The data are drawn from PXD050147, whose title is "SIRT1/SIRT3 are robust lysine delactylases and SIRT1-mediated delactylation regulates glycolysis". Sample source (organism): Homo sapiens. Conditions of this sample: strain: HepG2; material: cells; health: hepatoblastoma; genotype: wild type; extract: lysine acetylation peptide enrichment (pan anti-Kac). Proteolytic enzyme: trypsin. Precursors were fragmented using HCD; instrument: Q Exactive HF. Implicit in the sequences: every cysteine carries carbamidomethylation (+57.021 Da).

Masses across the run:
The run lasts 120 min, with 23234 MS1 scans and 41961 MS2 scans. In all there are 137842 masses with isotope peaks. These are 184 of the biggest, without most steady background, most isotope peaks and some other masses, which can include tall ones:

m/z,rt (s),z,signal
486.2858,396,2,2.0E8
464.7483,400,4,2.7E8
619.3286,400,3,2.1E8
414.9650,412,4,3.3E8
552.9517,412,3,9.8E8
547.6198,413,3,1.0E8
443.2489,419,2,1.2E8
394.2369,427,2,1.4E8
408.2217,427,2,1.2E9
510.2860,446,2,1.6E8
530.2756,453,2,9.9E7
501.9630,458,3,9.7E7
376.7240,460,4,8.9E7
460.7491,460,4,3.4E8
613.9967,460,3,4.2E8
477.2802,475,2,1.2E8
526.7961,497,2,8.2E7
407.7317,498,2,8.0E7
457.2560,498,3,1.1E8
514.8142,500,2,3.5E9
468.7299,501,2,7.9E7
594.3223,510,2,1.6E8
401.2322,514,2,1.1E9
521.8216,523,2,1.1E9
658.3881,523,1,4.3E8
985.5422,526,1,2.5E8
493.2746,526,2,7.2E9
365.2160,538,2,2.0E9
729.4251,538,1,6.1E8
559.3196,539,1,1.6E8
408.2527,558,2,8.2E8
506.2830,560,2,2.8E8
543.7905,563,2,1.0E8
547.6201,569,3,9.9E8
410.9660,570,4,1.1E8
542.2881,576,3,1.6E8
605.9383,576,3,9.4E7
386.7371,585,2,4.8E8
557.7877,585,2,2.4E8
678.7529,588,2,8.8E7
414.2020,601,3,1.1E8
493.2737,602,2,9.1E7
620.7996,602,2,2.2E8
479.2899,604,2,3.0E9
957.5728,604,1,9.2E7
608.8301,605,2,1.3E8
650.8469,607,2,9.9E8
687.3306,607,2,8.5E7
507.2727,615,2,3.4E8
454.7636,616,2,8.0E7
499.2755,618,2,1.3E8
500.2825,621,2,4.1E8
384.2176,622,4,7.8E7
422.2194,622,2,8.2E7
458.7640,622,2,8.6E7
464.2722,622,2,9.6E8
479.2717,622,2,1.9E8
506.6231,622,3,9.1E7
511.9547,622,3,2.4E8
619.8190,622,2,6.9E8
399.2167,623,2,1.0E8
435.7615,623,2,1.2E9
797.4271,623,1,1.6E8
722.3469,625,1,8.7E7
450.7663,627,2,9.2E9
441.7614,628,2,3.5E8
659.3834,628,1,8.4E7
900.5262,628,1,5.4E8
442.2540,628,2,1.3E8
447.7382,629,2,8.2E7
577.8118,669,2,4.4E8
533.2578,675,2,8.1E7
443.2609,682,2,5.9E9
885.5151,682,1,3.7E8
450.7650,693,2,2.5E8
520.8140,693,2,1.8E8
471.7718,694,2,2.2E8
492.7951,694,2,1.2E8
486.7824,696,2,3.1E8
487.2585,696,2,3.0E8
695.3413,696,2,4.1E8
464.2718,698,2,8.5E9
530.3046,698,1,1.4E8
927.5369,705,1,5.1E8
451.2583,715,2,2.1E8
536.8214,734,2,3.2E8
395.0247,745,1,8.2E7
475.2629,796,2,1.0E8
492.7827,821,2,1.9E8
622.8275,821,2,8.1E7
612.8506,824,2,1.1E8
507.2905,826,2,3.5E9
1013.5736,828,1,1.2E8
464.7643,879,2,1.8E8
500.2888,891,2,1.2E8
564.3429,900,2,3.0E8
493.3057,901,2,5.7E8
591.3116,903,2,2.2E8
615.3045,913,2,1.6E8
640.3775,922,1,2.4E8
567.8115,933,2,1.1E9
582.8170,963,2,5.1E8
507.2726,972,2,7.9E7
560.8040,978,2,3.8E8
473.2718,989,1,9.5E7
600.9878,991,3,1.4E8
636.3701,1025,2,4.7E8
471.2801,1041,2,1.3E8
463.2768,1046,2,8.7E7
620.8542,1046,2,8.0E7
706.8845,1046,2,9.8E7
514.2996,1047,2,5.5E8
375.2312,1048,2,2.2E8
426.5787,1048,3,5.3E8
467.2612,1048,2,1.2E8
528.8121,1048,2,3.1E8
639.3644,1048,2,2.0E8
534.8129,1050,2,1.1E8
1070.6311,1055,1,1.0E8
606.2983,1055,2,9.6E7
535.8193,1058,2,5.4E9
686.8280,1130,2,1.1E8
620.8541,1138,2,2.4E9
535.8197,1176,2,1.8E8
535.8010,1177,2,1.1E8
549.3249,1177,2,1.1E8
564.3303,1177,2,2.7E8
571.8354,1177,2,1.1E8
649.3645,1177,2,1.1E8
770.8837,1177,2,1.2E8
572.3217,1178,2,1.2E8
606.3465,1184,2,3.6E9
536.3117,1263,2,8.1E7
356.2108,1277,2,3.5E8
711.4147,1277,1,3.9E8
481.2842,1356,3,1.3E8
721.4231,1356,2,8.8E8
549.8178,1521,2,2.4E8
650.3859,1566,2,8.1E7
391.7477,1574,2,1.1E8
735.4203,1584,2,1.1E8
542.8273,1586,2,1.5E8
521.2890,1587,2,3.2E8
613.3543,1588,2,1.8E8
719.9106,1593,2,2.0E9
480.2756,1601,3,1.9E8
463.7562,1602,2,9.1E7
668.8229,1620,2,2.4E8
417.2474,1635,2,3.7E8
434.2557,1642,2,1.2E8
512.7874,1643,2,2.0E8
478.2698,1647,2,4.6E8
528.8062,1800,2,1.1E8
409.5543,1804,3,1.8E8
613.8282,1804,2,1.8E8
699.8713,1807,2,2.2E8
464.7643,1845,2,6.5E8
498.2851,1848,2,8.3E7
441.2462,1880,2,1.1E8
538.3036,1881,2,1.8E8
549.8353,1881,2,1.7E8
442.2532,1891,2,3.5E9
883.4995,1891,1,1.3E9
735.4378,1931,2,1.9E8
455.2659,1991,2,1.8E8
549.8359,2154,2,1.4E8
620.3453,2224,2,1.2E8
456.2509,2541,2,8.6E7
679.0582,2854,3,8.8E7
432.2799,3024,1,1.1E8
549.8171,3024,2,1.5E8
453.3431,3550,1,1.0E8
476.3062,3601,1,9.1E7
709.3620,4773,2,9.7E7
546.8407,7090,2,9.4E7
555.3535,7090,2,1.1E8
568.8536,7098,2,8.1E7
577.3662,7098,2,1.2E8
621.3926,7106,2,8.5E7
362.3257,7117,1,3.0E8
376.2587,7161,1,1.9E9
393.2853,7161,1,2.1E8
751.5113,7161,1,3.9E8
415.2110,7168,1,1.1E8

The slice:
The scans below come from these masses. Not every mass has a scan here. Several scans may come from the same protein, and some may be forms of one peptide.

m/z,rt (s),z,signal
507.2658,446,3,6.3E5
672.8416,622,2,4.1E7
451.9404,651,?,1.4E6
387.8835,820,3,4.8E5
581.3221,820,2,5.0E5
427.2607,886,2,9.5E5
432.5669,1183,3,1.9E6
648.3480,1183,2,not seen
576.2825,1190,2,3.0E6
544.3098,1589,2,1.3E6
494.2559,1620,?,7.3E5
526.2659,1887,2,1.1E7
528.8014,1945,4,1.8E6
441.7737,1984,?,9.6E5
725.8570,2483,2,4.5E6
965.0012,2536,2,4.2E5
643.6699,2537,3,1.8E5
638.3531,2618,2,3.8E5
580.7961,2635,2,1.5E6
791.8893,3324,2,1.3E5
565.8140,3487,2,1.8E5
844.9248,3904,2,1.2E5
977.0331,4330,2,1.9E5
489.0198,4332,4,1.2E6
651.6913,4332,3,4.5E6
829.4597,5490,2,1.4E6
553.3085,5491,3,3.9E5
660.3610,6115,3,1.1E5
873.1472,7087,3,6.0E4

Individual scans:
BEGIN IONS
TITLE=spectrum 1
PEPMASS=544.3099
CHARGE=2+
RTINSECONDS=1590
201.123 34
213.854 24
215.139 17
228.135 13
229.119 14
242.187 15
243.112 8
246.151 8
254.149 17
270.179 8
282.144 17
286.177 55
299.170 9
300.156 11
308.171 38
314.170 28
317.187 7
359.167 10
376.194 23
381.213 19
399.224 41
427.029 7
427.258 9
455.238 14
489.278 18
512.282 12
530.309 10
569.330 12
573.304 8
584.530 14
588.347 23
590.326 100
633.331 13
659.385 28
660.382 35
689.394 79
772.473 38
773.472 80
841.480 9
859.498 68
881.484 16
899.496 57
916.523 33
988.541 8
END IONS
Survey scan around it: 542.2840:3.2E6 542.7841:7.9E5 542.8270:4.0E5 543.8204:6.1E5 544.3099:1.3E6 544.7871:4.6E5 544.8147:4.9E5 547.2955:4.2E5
Ranking: {"VEK(+42.01)VTISNR": 0.99}
Identified fragments:
201.123  a2
229.119  b2
359.167  y3-NH3
376.194  y3
381.213  b3-H2O
399.224  b3
489.278  y4
573.304  y5-NH3
590.326  y5
689.394  y6
859.498  y7
988.541  y8

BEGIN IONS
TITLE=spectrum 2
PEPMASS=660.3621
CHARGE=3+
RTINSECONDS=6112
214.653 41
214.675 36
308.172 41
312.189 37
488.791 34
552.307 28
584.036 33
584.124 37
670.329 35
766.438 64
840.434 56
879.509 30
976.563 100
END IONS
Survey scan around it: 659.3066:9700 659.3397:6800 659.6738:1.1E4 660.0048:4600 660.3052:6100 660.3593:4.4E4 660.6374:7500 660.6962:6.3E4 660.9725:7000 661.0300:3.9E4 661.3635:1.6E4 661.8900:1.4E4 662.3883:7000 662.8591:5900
Ranking: {"K(+42.01)HSQFIGYPITLYLEK": 0.45, "K(+42.01)HSQFLGYPITLYLEK": 0.45}
Identified fragments (best match):
308.172  b2
488.791  y8(2+)
552.307  y4
670.329  b5
766.438  y6
840.434  b7
879.509  y7
976.563  y8

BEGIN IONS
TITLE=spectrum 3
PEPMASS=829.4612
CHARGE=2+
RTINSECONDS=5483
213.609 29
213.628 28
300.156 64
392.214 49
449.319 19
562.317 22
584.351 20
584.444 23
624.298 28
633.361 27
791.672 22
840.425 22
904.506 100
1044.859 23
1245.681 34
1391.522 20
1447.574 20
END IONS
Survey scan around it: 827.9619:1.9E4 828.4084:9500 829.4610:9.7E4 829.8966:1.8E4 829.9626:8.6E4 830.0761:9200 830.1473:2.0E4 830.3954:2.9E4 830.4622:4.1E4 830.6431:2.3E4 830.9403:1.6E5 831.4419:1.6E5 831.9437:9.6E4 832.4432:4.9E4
Ranking: {"ADLINNLGTIAK(+42.01)SGTK": 0.90}
Identified fragments:
300.156  b3
392.214  y4
562.317  y5
624.298  b6-NH3
633.361  y6
904.506  y9
1245.681  y12

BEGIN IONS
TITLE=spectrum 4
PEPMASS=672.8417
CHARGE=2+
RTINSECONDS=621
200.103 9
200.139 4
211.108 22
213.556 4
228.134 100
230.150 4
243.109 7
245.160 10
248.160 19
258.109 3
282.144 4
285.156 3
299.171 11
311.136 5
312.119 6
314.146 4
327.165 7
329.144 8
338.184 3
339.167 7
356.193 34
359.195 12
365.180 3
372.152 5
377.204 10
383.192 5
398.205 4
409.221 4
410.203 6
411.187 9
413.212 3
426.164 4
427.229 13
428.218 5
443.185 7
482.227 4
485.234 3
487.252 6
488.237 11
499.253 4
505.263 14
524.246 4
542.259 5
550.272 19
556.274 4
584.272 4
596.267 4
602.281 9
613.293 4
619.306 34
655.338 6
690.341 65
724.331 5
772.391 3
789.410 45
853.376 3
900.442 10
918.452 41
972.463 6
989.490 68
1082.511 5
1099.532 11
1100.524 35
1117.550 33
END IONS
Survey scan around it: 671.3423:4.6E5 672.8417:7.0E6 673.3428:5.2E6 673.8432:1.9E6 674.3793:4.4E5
Ranking: {"GK(+42.01)QAEVANQETK": 0.99}
Identified fragments:
200.103  internal QA
200.139  a2
211.108  b2-NH3
228.134  b2
230.150  y2-H2O
243.109  internal NQ
248.160  y2
258.109  internal QE
285.156  internal VAN
299.171  internal K(+42.01)Q
311.136  internal QAE-H2O
314.146  internal ANQ
329.144  internal QAE
338.184  b3-H2O
339.167  b3-NH3
356.193  b3
359.195  y3-H2O
372.152  internal NQE
377.204  y3
409.221  b4-H2O
410.203  b4-NH3
413.212  internal VANQ
427.229  b4
443.185  internal ANQE
487.252  y4-H2O
488.237  y4-NH3
499.253  internal K(+42.01)QAE
505.263  y4
550.272  y10-H2O(2+)
556.274  b5
602.281  y5-NH3
619.306  y5
655.338  b6
690.341  y6
772.391  y7-NH3
789.410  y7
900.442  y8-H2O
918.452  y8
972.463  y9-NH3
989.490  y9
1099.532  y10-H2O
1100.524  y10-NH3
1117.550  y10

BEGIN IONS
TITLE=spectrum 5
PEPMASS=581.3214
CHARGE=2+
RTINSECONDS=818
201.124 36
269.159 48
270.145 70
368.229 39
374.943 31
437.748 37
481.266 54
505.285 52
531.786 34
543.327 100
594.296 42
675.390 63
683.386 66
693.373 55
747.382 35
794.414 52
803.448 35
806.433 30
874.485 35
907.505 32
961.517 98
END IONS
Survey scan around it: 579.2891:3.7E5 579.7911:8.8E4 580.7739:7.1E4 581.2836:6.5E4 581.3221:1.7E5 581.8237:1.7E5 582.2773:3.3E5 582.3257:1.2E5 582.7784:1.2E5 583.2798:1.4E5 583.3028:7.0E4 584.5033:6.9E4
Ranking: {"VTSAQK(+42.01)HVLH": 0.99}
Identified fragments:
201.124  b2
269.159  y2
270.145  b3-H2O
368.229  y3
437.748  y7(2+)
481.266  y8(2+)
505.285  y4
531.786  y9(2+)
675.390  y5
794.414  b7
803.448  y6
874.485  y7
961.517  y8

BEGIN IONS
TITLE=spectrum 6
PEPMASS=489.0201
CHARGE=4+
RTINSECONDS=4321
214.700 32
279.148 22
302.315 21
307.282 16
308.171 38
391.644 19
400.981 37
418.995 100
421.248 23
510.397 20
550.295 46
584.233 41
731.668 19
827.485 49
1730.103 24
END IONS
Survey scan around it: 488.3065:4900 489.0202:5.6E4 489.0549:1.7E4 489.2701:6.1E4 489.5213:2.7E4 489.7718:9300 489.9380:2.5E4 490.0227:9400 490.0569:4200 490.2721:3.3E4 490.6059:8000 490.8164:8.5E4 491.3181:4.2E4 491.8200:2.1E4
Ranking: {"K(+42.01)HLEINPDHPIVETLR": 0.90}
Identified fragments:
308.171  b2
421.248  b3
550.295  b4
827.485  y7

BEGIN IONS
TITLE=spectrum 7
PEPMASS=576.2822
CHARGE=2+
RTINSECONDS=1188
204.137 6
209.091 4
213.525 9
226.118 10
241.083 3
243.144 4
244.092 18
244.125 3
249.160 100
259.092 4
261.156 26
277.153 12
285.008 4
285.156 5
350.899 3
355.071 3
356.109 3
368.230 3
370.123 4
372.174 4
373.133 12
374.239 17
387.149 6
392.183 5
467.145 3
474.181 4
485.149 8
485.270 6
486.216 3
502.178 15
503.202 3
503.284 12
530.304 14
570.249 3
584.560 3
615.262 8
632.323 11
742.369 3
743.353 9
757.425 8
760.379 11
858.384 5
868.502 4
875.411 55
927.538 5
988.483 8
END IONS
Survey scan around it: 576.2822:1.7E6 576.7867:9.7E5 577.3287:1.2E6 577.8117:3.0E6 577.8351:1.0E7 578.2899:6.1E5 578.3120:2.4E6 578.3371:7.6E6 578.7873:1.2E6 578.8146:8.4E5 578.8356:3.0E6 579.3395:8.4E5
Ranking: {"YIDQEELNK": 0.99}
Identified fragments:
241.083  internal EE-H2O
243.144  y4-H2O(2+)
244.092  internal DQ
244.125  y2-NH3
249.160  a2
259.092  internal EE
261.156  y2
277.153  b2
372.174  internal EEL
373.133  internal DQE
374.239  y3
387.149  internal QEE
392.183  b3
485.270  y4-H2O
486.216  internal IDQE
502.178  internal DQEE
503.284  y4
632.323  y5
742.369  y6-H2O
743.353  y6-NH3
760.379  y6
858.384  y7-NH3
875.411  y7
988.483  y8

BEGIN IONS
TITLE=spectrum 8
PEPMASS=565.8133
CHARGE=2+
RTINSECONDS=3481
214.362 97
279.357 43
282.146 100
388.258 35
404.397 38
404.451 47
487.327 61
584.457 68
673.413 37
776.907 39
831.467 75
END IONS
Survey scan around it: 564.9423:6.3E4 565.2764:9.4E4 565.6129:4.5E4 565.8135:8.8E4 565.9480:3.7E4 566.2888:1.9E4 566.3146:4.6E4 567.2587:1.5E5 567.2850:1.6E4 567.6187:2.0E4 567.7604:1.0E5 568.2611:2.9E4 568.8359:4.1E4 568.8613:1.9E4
Ranking: {"EK(+42.01)GTWVQLK": 0.99}
Identified fragments:
282.146  b2-H2O
388.258  y3
487.327  y4
673.413  y5
831.467  y7

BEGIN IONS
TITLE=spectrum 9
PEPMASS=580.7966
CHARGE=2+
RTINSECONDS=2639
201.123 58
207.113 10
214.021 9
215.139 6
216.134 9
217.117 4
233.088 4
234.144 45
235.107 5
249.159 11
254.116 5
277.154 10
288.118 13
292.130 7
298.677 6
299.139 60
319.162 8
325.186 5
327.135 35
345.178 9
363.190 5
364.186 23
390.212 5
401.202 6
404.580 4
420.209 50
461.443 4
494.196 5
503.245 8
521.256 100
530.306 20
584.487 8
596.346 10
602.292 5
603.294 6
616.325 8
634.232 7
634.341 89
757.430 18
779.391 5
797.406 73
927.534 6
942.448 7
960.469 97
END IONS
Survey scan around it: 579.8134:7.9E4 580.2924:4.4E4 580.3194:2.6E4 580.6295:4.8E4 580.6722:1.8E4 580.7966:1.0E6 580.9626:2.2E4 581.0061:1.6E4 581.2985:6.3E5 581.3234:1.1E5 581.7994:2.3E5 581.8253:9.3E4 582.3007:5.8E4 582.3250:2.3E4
Ranking: {"SIYYITGESK": 0.99}
Identified fragments:
201.123  b2
215.139  internal IT
216.134  y2-H2O
217.117  y2-NH3
234.144  y2
249.159  internal IY-CO
277.154  internal IY
288.118  internal TGE
299.139  internal YY-CO
327.135  internal YY
345.178  y3-H2O
363.190  y3
364.186  b3
401.202  internal ITGE
420.209  y4
503.245  y5-H2O
521.256  y5
616.325  y6-H2O
634.341  y6
779.391  y7-H2O
797.406  y7
942.448  y8-H2O
960.469  y8

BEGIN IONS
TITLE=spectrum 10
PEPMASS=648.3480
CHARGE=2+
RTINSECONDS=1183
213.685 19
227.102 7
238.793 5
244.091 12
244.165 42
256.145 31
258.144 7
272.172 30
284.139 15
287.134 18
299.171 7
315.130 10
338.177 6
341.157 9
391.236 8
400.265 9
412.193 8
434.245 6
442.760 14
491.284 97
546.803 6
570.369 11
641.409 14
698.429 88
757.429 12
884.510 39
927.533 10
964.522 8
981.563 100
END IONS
Ranking: {"AGGEPWGAK(+42.01)KPR": 0.90, "AGGEPWGAKK(+42.01)PR": 0.10}
Identified fragments (best match):
227.102  internal EP
244.091  internal GGE
256.145  internal PW-CO
272.172  y2
284.139  internal PW
287.134  a4
299.171  internal GAK(+42.01)
315.130  b4
400.265  y3
434.245  y7-NH3(2+)
442.760  y7(2+)
491.284  y8(2+)
546.803  y9-H2O(2+)
570.369  y4
641.409  y5
698.429  y6
884.510  y7
981.563  y8

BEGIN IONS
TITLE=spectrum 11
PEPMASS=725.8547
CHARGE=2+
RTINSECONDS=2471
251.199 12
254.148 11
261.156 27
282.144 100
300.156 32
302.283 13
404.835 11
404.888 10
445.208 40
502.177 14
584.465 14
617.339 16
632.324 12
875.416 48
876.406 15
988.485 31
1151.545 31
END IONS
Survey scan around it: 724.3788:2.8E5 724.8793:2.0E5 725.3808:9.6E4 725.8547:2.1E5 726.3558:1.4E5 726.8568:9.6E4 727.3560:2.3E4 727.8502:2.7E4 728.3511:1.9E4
Against scan 7, this peptide measures about 299.14 Da heavier. Recurring here: scan 7's y2, y5, y7 and y8.
Ranking: {"EK(+42.01)YIDQEELNK": 0.90, "(+42.01)-EKYIDQEELNK": 0.05}
Identified fragments (best match):
261.156  y2
282.144  b2-H2O
300.156  b2
445.208  b3-H2O
502.177  internal DQEE
632.324  y5
875.416  y7
988.485  y8
1151.545  y9

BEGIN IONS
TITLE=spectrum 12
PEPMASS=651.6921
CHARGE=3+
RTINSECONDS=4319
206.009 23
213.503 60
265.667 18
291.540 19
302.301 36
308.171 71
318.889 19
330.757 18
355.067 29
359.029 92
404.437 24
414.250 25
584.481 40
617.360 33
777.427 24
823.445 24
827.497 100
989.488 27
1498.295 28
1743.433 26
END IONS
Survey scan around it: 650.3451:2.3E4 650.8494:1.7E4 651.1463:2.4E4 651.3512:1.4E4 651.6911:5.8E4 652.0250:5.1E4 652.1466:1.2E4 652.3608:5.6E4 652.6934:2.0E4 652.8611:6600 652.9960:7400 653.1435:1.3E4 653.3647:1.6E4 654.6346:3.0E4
Ranking: {"K(+42.01)HLEINPDHPIVETLR": 0.90}
Identified fragments:
308.171  b2
414.250  y7(2+)
617.360  y5
777.427  b6
823.445  y14(2+)
827.497  y7
989.488  b8

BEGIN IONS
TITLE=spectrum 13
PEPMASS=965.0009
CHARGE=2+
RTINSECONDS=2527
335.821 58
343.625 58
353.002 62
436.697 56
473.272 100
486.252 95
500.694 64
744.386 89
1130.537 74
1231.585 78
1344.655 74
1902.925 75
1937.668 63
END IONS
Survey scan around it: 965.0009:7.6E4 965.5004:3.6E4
Ranking: {"VTDK(+42.01)VLTANSNPSSPSAAK": 0.90}
Identified fragments:
473.272  y5
486.252  b4
744.386  y8
1130.537  y12
1231.585  y13
1344.655  y14

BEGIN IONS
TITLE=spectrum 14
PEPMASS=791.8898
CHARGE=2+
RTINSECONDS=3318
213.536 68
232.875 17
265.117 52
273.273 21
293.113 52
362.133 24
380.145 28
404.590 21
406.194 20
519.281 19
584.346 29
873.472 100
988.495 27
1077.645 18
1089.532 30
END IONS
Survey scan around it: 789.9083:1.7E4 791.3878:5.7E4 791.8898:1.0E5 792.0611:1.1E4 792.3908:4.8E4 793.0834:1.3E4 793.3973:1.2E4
Ranking: {"YESLTDPSK(+42.01)LDSGK selected as M+1": 0.99}
Identified fragments:
265.117  a2
293.113  b2
362.133  b3-H2O
380.145  b3
406.194  y4
519.281  y5
873.472  y8
988.495  y9
1089.532  y10

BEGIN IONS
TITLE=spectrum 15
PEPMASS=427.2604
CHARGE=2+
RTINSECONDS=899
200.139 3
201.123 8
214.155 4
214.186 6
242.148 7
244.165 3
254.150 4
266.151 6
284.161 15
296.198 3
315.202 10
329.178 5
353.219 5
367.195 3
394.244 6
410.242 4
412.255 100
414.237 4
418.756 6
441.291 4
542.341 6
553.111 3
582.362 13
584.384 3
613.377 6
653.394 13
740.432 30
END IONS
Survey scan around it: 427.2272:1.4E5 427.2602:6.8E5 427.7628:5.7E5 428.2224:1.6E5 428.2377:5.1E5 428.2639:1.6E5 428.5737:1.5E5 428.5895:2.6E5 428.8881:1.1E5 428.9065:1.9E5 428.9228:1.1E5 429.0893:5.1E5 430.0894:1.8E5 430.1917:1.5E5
Ranking: {"LSAK(+42.01)PPAK": 0.99}
Identified fragments:
200.139  y2-H2O
201.123  b2
214.155  internal AK(+42.01)-CO
242.148  internal AK(+42.01)
244.165  a3
254.150  b3-H2O
266.151  internal PPA
315.202  y3
394.244  y4-H2O
412.255  y4
582.362  y5
653.394  y6
740.432  y7

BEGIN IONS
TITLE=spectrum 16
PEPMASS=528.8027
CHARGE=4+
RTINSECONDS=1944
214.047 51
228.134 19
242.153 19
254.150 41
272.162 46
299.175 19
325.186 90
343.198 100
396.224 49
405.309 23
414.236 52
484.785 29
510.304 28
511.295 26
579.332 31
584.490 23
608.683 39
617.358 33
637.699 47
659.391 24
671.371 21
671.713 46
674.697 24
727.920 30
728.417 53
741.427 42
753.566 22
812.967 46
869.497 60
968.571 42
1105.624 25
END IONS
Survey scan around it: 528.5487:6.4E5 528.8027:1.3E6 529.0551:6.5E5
Ranking: {"VTSAQK(+42.01)HVLHVQLNRPNK selected as M+1": 0.99}
Identified fragments:
484.785  y8(2+)
608.683  y15(3+)
637.699  y16(3+)
659.391  y11(2+)
671.371  y17(3+)
727.920  y12(2+)
728.417  y12(2+) iso1
741.427  y6
812.967  y13(2+)
869.497  y7
968.571  y8
1105.624  y9

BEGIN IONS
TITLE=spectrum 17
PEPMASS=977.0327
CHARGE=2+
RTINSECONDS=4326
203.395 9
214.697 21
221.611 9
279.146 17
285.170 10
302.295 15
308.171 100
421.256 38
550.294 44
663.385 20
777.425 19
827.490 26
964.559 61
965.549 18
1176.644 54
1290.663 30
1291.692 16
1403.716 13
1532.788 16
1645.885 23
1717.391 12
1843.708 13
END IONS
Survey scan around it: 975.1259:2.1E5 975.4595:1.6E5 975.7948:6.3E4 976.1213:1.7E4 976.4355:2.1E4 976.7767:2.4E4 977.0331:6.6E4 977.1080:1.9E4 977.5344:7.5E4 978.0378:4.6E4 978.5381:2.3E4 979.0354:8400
The same neutral mass as scan 6, at another charge and at about the same time. Shared peaks include that scan's b2, b3, b4 and y7.
Ranking: {"K(+42.01)HLEINPDHPIVETLR": 0.90}
Identified fragments:
308.171  b2
421.256  b3
550.294  b4
663.385  b5
777.425  b6
827.490  y7
964.559  y8
1176.644  y10
1290.663  y11
1532.788  y13
1645.885  y14

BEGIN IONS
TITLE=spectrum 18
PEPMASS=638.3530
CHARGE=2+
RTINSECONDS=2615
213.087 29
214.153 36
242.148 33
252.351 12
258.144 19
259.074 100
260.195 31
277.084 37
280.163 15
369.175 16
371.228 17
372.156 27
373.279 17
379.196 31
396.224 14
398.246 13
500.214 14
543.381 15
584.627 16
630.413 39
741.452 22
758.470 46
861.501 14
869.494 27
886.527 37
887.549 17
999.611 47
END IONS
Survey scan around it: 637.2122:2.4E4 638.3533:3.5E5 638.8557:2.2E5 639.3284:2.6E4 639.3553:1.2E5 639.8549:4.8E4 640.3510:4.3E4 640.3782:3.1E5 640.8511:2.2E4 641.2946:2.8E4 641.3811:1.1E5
Ranking: {"EM(+15.99)LQQSK(+42.01)ILK": 0.99}
Identified fragments:
213.087  b2-CH4SO
214.153  internal LQ-CO
242.148  internal LQ
258.144  internal SK(+42.01)
259.074  b2-H2O
260.195  y2
277.084  b2
371.228  y6-NH3(2+)
372.156  b3-H2O
373.279  y3
500.214  b4-H2O
543.381  y4
630.413  y5
758.470  y6
869.494  y7-NH3
886.527  y7
999.611  y8

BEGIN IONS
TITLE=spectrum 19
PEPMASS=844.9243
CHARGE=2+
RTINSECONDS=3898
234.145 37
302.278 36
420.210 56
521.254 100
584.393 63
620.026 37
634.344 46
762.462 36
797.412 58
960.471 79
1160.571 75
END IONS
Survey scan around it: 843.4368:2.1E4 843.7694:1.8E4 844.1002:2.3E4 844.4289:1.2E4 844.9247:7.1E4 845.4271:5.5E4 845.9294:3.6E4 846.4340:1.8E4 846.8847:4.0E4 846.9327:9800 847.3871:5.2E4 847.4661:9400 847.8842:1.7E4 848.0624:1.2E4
Relative to scan 9, the neutral mass is about 528.26 Da heavier. The peaks in common include that scan's y2, y4, y5, y6, y7 and y8.
Ranking: {"ETQK(+42.01)SIYYITGESK": 0.99}
Identified fragments:
234.145  y2
420.210  y4
521.254  y5
634.344  y6
797.412  y7
960.471  y8
1160.571  y10

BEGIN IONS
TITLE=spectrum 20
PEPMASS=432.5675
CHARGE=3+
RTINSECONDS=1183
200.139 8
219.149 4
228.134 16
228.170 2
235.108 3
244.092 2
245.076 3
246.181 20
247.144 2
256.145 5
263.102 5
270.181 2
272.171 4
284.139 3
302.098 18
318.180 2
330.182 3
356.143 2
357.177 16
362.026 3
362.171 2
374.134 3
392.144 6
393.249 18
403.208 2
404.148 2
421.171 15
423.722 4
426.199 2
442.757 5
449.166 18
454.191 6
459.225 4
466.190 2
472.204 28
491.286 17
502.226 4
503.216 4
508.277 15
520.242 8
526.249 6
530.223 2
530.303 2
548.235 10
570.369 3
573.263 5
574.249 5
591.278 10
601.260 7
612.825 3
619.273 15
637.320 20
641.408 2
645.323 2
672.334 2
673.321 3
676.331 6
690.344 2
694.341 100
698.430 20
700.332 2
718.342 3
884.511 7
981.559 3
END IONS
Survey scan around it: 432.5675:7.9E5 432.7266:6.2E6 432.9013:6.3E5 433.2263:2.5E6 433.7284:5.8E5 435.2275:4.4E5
Ranking: {"AGGEPWGAK(+42.01)KPR": 0.45, "AGGEPWGAKK(+42.01)PR": 0.40}
Identified fragments (best match):
272.171  y2
442.757  y7(2+)
491.286  y8(2+)
570.369  y4
612.825  y11(2+)
641.408  y5
698.430  y6
884.511  y7
981.559  y8

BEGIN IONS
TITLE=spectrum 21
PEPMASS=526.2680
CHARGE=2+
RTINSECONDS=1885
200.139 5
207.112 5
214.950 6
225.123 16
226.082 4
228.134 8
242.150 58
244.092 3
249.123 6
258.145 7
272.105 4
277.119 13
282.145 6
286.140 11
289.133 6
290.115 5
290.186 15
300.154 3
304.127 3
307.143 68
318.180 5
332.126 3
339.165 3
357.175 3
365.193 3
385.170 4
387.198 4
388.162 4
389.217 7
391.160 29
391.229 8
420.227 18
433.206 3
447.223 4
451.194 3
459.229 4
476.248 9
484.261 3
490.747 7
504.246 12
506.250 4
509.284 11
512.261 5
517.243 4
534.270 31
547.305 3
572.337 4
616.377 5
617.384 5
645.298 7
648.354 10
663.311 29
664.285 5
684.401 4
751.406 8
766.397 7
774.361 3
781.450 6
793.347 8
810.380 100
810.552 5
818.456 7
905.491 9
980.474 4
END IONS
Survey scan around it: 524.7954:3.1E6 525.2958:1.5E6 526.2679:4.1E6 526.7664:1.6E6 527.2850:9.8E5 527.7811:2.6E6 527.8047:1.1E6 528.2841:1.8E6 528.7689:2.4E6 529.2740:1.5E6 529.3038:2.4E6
Ranking: {"AK(+42.01)FENLCK": 0.99}
Identified fragments:
200.139  internal NL-CO
225.123  b2-NH3
226.082  internal EN-H2O
228.134  internal NL
242.150  b2
244.092  internal EN
249.123  internal FE-CO
277.119  internal FE
289.133  y2-H2O
290.115  y2-NH3
290.186  internal K(+42.01)F-CO
307.143  y2
318.180  internal K(+42.01)F
339.165  internal ENL-H2O
357.175  internal ENL
388.162  internal NLC
389.217  b3
391.160  internal FEN
420.227  y3
447.223  internal K(+42.01)FE
490.747  y7(2+)
504.246  internal FENL
517.243  y4-NH3
534.270  y4
645.298  y5-H2O
663.311  y5
793.347  y6-NH3
810.380  y6

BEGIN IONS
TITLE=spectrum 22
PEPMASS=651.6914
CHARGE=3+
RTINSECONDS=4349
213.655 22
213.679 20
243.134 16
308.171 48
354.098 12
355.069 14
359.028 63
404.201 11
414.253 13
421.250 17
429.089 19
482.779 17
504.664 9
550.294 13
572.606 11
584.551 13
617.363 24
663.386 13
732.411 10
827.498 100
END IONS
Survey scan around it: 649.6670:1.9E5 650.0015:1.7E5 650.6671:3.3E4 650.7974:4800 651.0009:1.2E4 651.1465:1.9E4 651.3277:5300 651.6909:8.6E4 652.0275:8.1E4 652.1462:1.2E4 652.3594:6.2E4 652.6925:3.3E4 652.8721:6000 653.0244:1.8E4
The same neutral mass as scan 6, at another charge and at about the same time. Shared peaks include that scan's b2, b3, b4 and y7.
Ranking: {"K(+42.01)HLEINPDHPIVETLR": 0.90}
Identified fragments:
243.134  internal LE
308.171  b2
414.253  y7(2+)
421.250  b3
482.779  y8(2+)
550.294  b4
617.363  y5
663.386  b5
827.498  y7

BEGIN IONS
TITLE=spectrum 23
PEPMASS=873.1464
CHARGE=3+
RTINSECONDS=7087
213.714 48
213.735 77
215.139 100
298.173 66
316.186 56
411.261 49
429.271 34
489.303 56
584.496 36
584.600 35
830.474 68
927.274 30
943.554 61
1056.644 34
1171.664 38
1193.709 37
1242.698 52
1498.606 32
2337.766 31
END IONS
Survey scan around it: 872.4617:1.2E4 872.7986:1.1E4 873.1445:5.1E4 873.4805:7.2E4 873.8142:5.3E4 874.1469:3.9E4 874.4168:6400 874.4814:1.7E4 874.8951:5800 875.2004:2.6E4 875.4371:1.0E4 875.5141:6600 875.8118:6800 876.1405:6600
Ranking: {"TLTIVDTGIGMTK(+42.01)ADLINNLGTIAK selected as M+2": 0.45, "TLTLVDTGIGMTK(+42.01)ADLINNLGTIAK selected as M+2": 0.45}
Identified fragments (best match):
215.139  b2
298.173  b3-H2O
316.186  b3
411.261  b4-H2O
429.271  b4
489.303  y5
830.474  y8
943.554  y9
1056.644  y10
1171.664  y11
1242.698  y12

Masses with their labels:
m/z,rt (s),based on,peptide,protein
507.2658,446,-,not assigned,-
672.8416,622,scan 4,GK(+42.01)QAEVANQETK,HMGN1
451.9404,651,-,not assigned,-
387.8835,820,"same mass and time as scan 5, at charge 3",VTSAQK(+42.01)HVLH,ECH1
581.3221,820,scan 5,VTSAQK(+42.01)HVLH,ECH1
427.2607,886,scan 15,LSAK(+42.01)PPAK,HMGN1
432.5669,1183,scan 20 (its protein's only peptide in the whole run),AGGEPWGAK(+42.01)KPR (site uncertain),CCAR2 (rests on one peptide)
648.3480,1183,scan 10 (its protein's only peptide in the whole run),AGGEPWGAK(+42.01)KPR (site uncertain),CCAR2 (rests on one peptide)
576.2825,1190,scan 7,YIDQEELNK,HSP90AB1 (or a close relative)
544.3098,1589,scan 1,VEK(+42.01)VTISNR,HSP90AB1 (or a close relative)
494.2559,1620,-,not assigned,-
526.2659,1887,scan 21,AK(+42.01)FENLCK,HSP90AB1 (or a close relative)
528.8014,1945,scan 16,VTSAQK(+42.01)HVLHVQLNRPNK selected as M+1,ECH1
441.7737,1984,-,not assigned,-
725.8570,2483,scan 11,EK(+42.01)YIDQEELNK (site uncertain),HSP90AB1 (or a close relative)
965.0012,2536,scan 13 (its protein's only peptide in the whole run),VTDK(+42.01)VLTANSNPSSPSAAK,MRGBP (rests on one peptide)
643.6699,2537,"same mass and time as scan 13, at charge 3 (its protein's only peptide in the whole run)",VTDK(+42.01)VLTANSNPSSPSAAK,MRGBP (rests on one peptide)
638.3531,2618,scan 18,EM(+15.99)LQQSK(+42.01)ILK,HSP90AB1 (or a close relative)
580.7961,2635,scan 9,SIYYITGESK,HSP90AB1 (or a close relative)
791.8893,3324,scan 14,YESLTDPSK(+42.01)LDSGK selected as M+1,HSP90AB1 (or a close relative)
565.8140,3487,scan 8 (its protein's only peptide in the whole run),EK(+42.01)GTWVQLK,RPL21 (rests on one peptide)
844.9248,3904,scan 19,ETQK(+42.01)SIYYITGESK,HSP90AB1
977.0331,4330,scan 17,K(+42.01)HLEINPDHPIVETLR,HSP90AB1
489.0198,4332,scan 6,K(+42.01)HLEINPDHPIVETLR,HSP90AB1
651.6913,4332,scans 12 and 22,K(+42.01)HLEINPDHPIVETLR,HSP90AB1
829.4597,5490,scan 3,ADLINNLGTIAK(+42.01)SGTK,HSP90AB1 (or a close relative)
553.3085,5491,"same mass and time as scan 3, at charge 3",ADLINNLGTIAK(+42.01)SGTK,HSP90AB1 (or a close relative)
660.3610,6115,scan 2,K(+42.01)HSQFIGYPITLYLEK (I or L uncertain),HSP90AB1 (or a close relative)
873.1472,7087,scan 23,TLTIVDTGIGMTK(+42.01)ADLINNLGTIAK selected as M+2 (I or L uncertain),HSP90AB1 (or a close relative)

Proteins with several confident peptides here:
- Scans 1, 2, 3, 6, 7, 9, 11, 12, 14, 17, 18, 19, 21, 22 and 23: 12 peptides of Heat shock protein HSP 90-beta (HSP90AB1, P08238). These scans cover residues 56-69, 83-111, 204-219, 274-284, 393-402, 478-491, 558-565, 575-583 and 624-639 of its 724 residues. 10 of the peptides could also come from a close relative.
- Scans 4 and 15: 2 peptides of Non-histone chromosomal protein HMG-14 (HMGN1, P05114). These scans cover residues 24-31 and 60-71 of its 100 residues.
- Scans 5 and 16: 2 peptides of Delta(3,5)-Delta(2,4)-dienoyl-CoA isomerase, mitochondrial (ECH1, Q13011). These scans cover residues 60-77 of its 328 residues.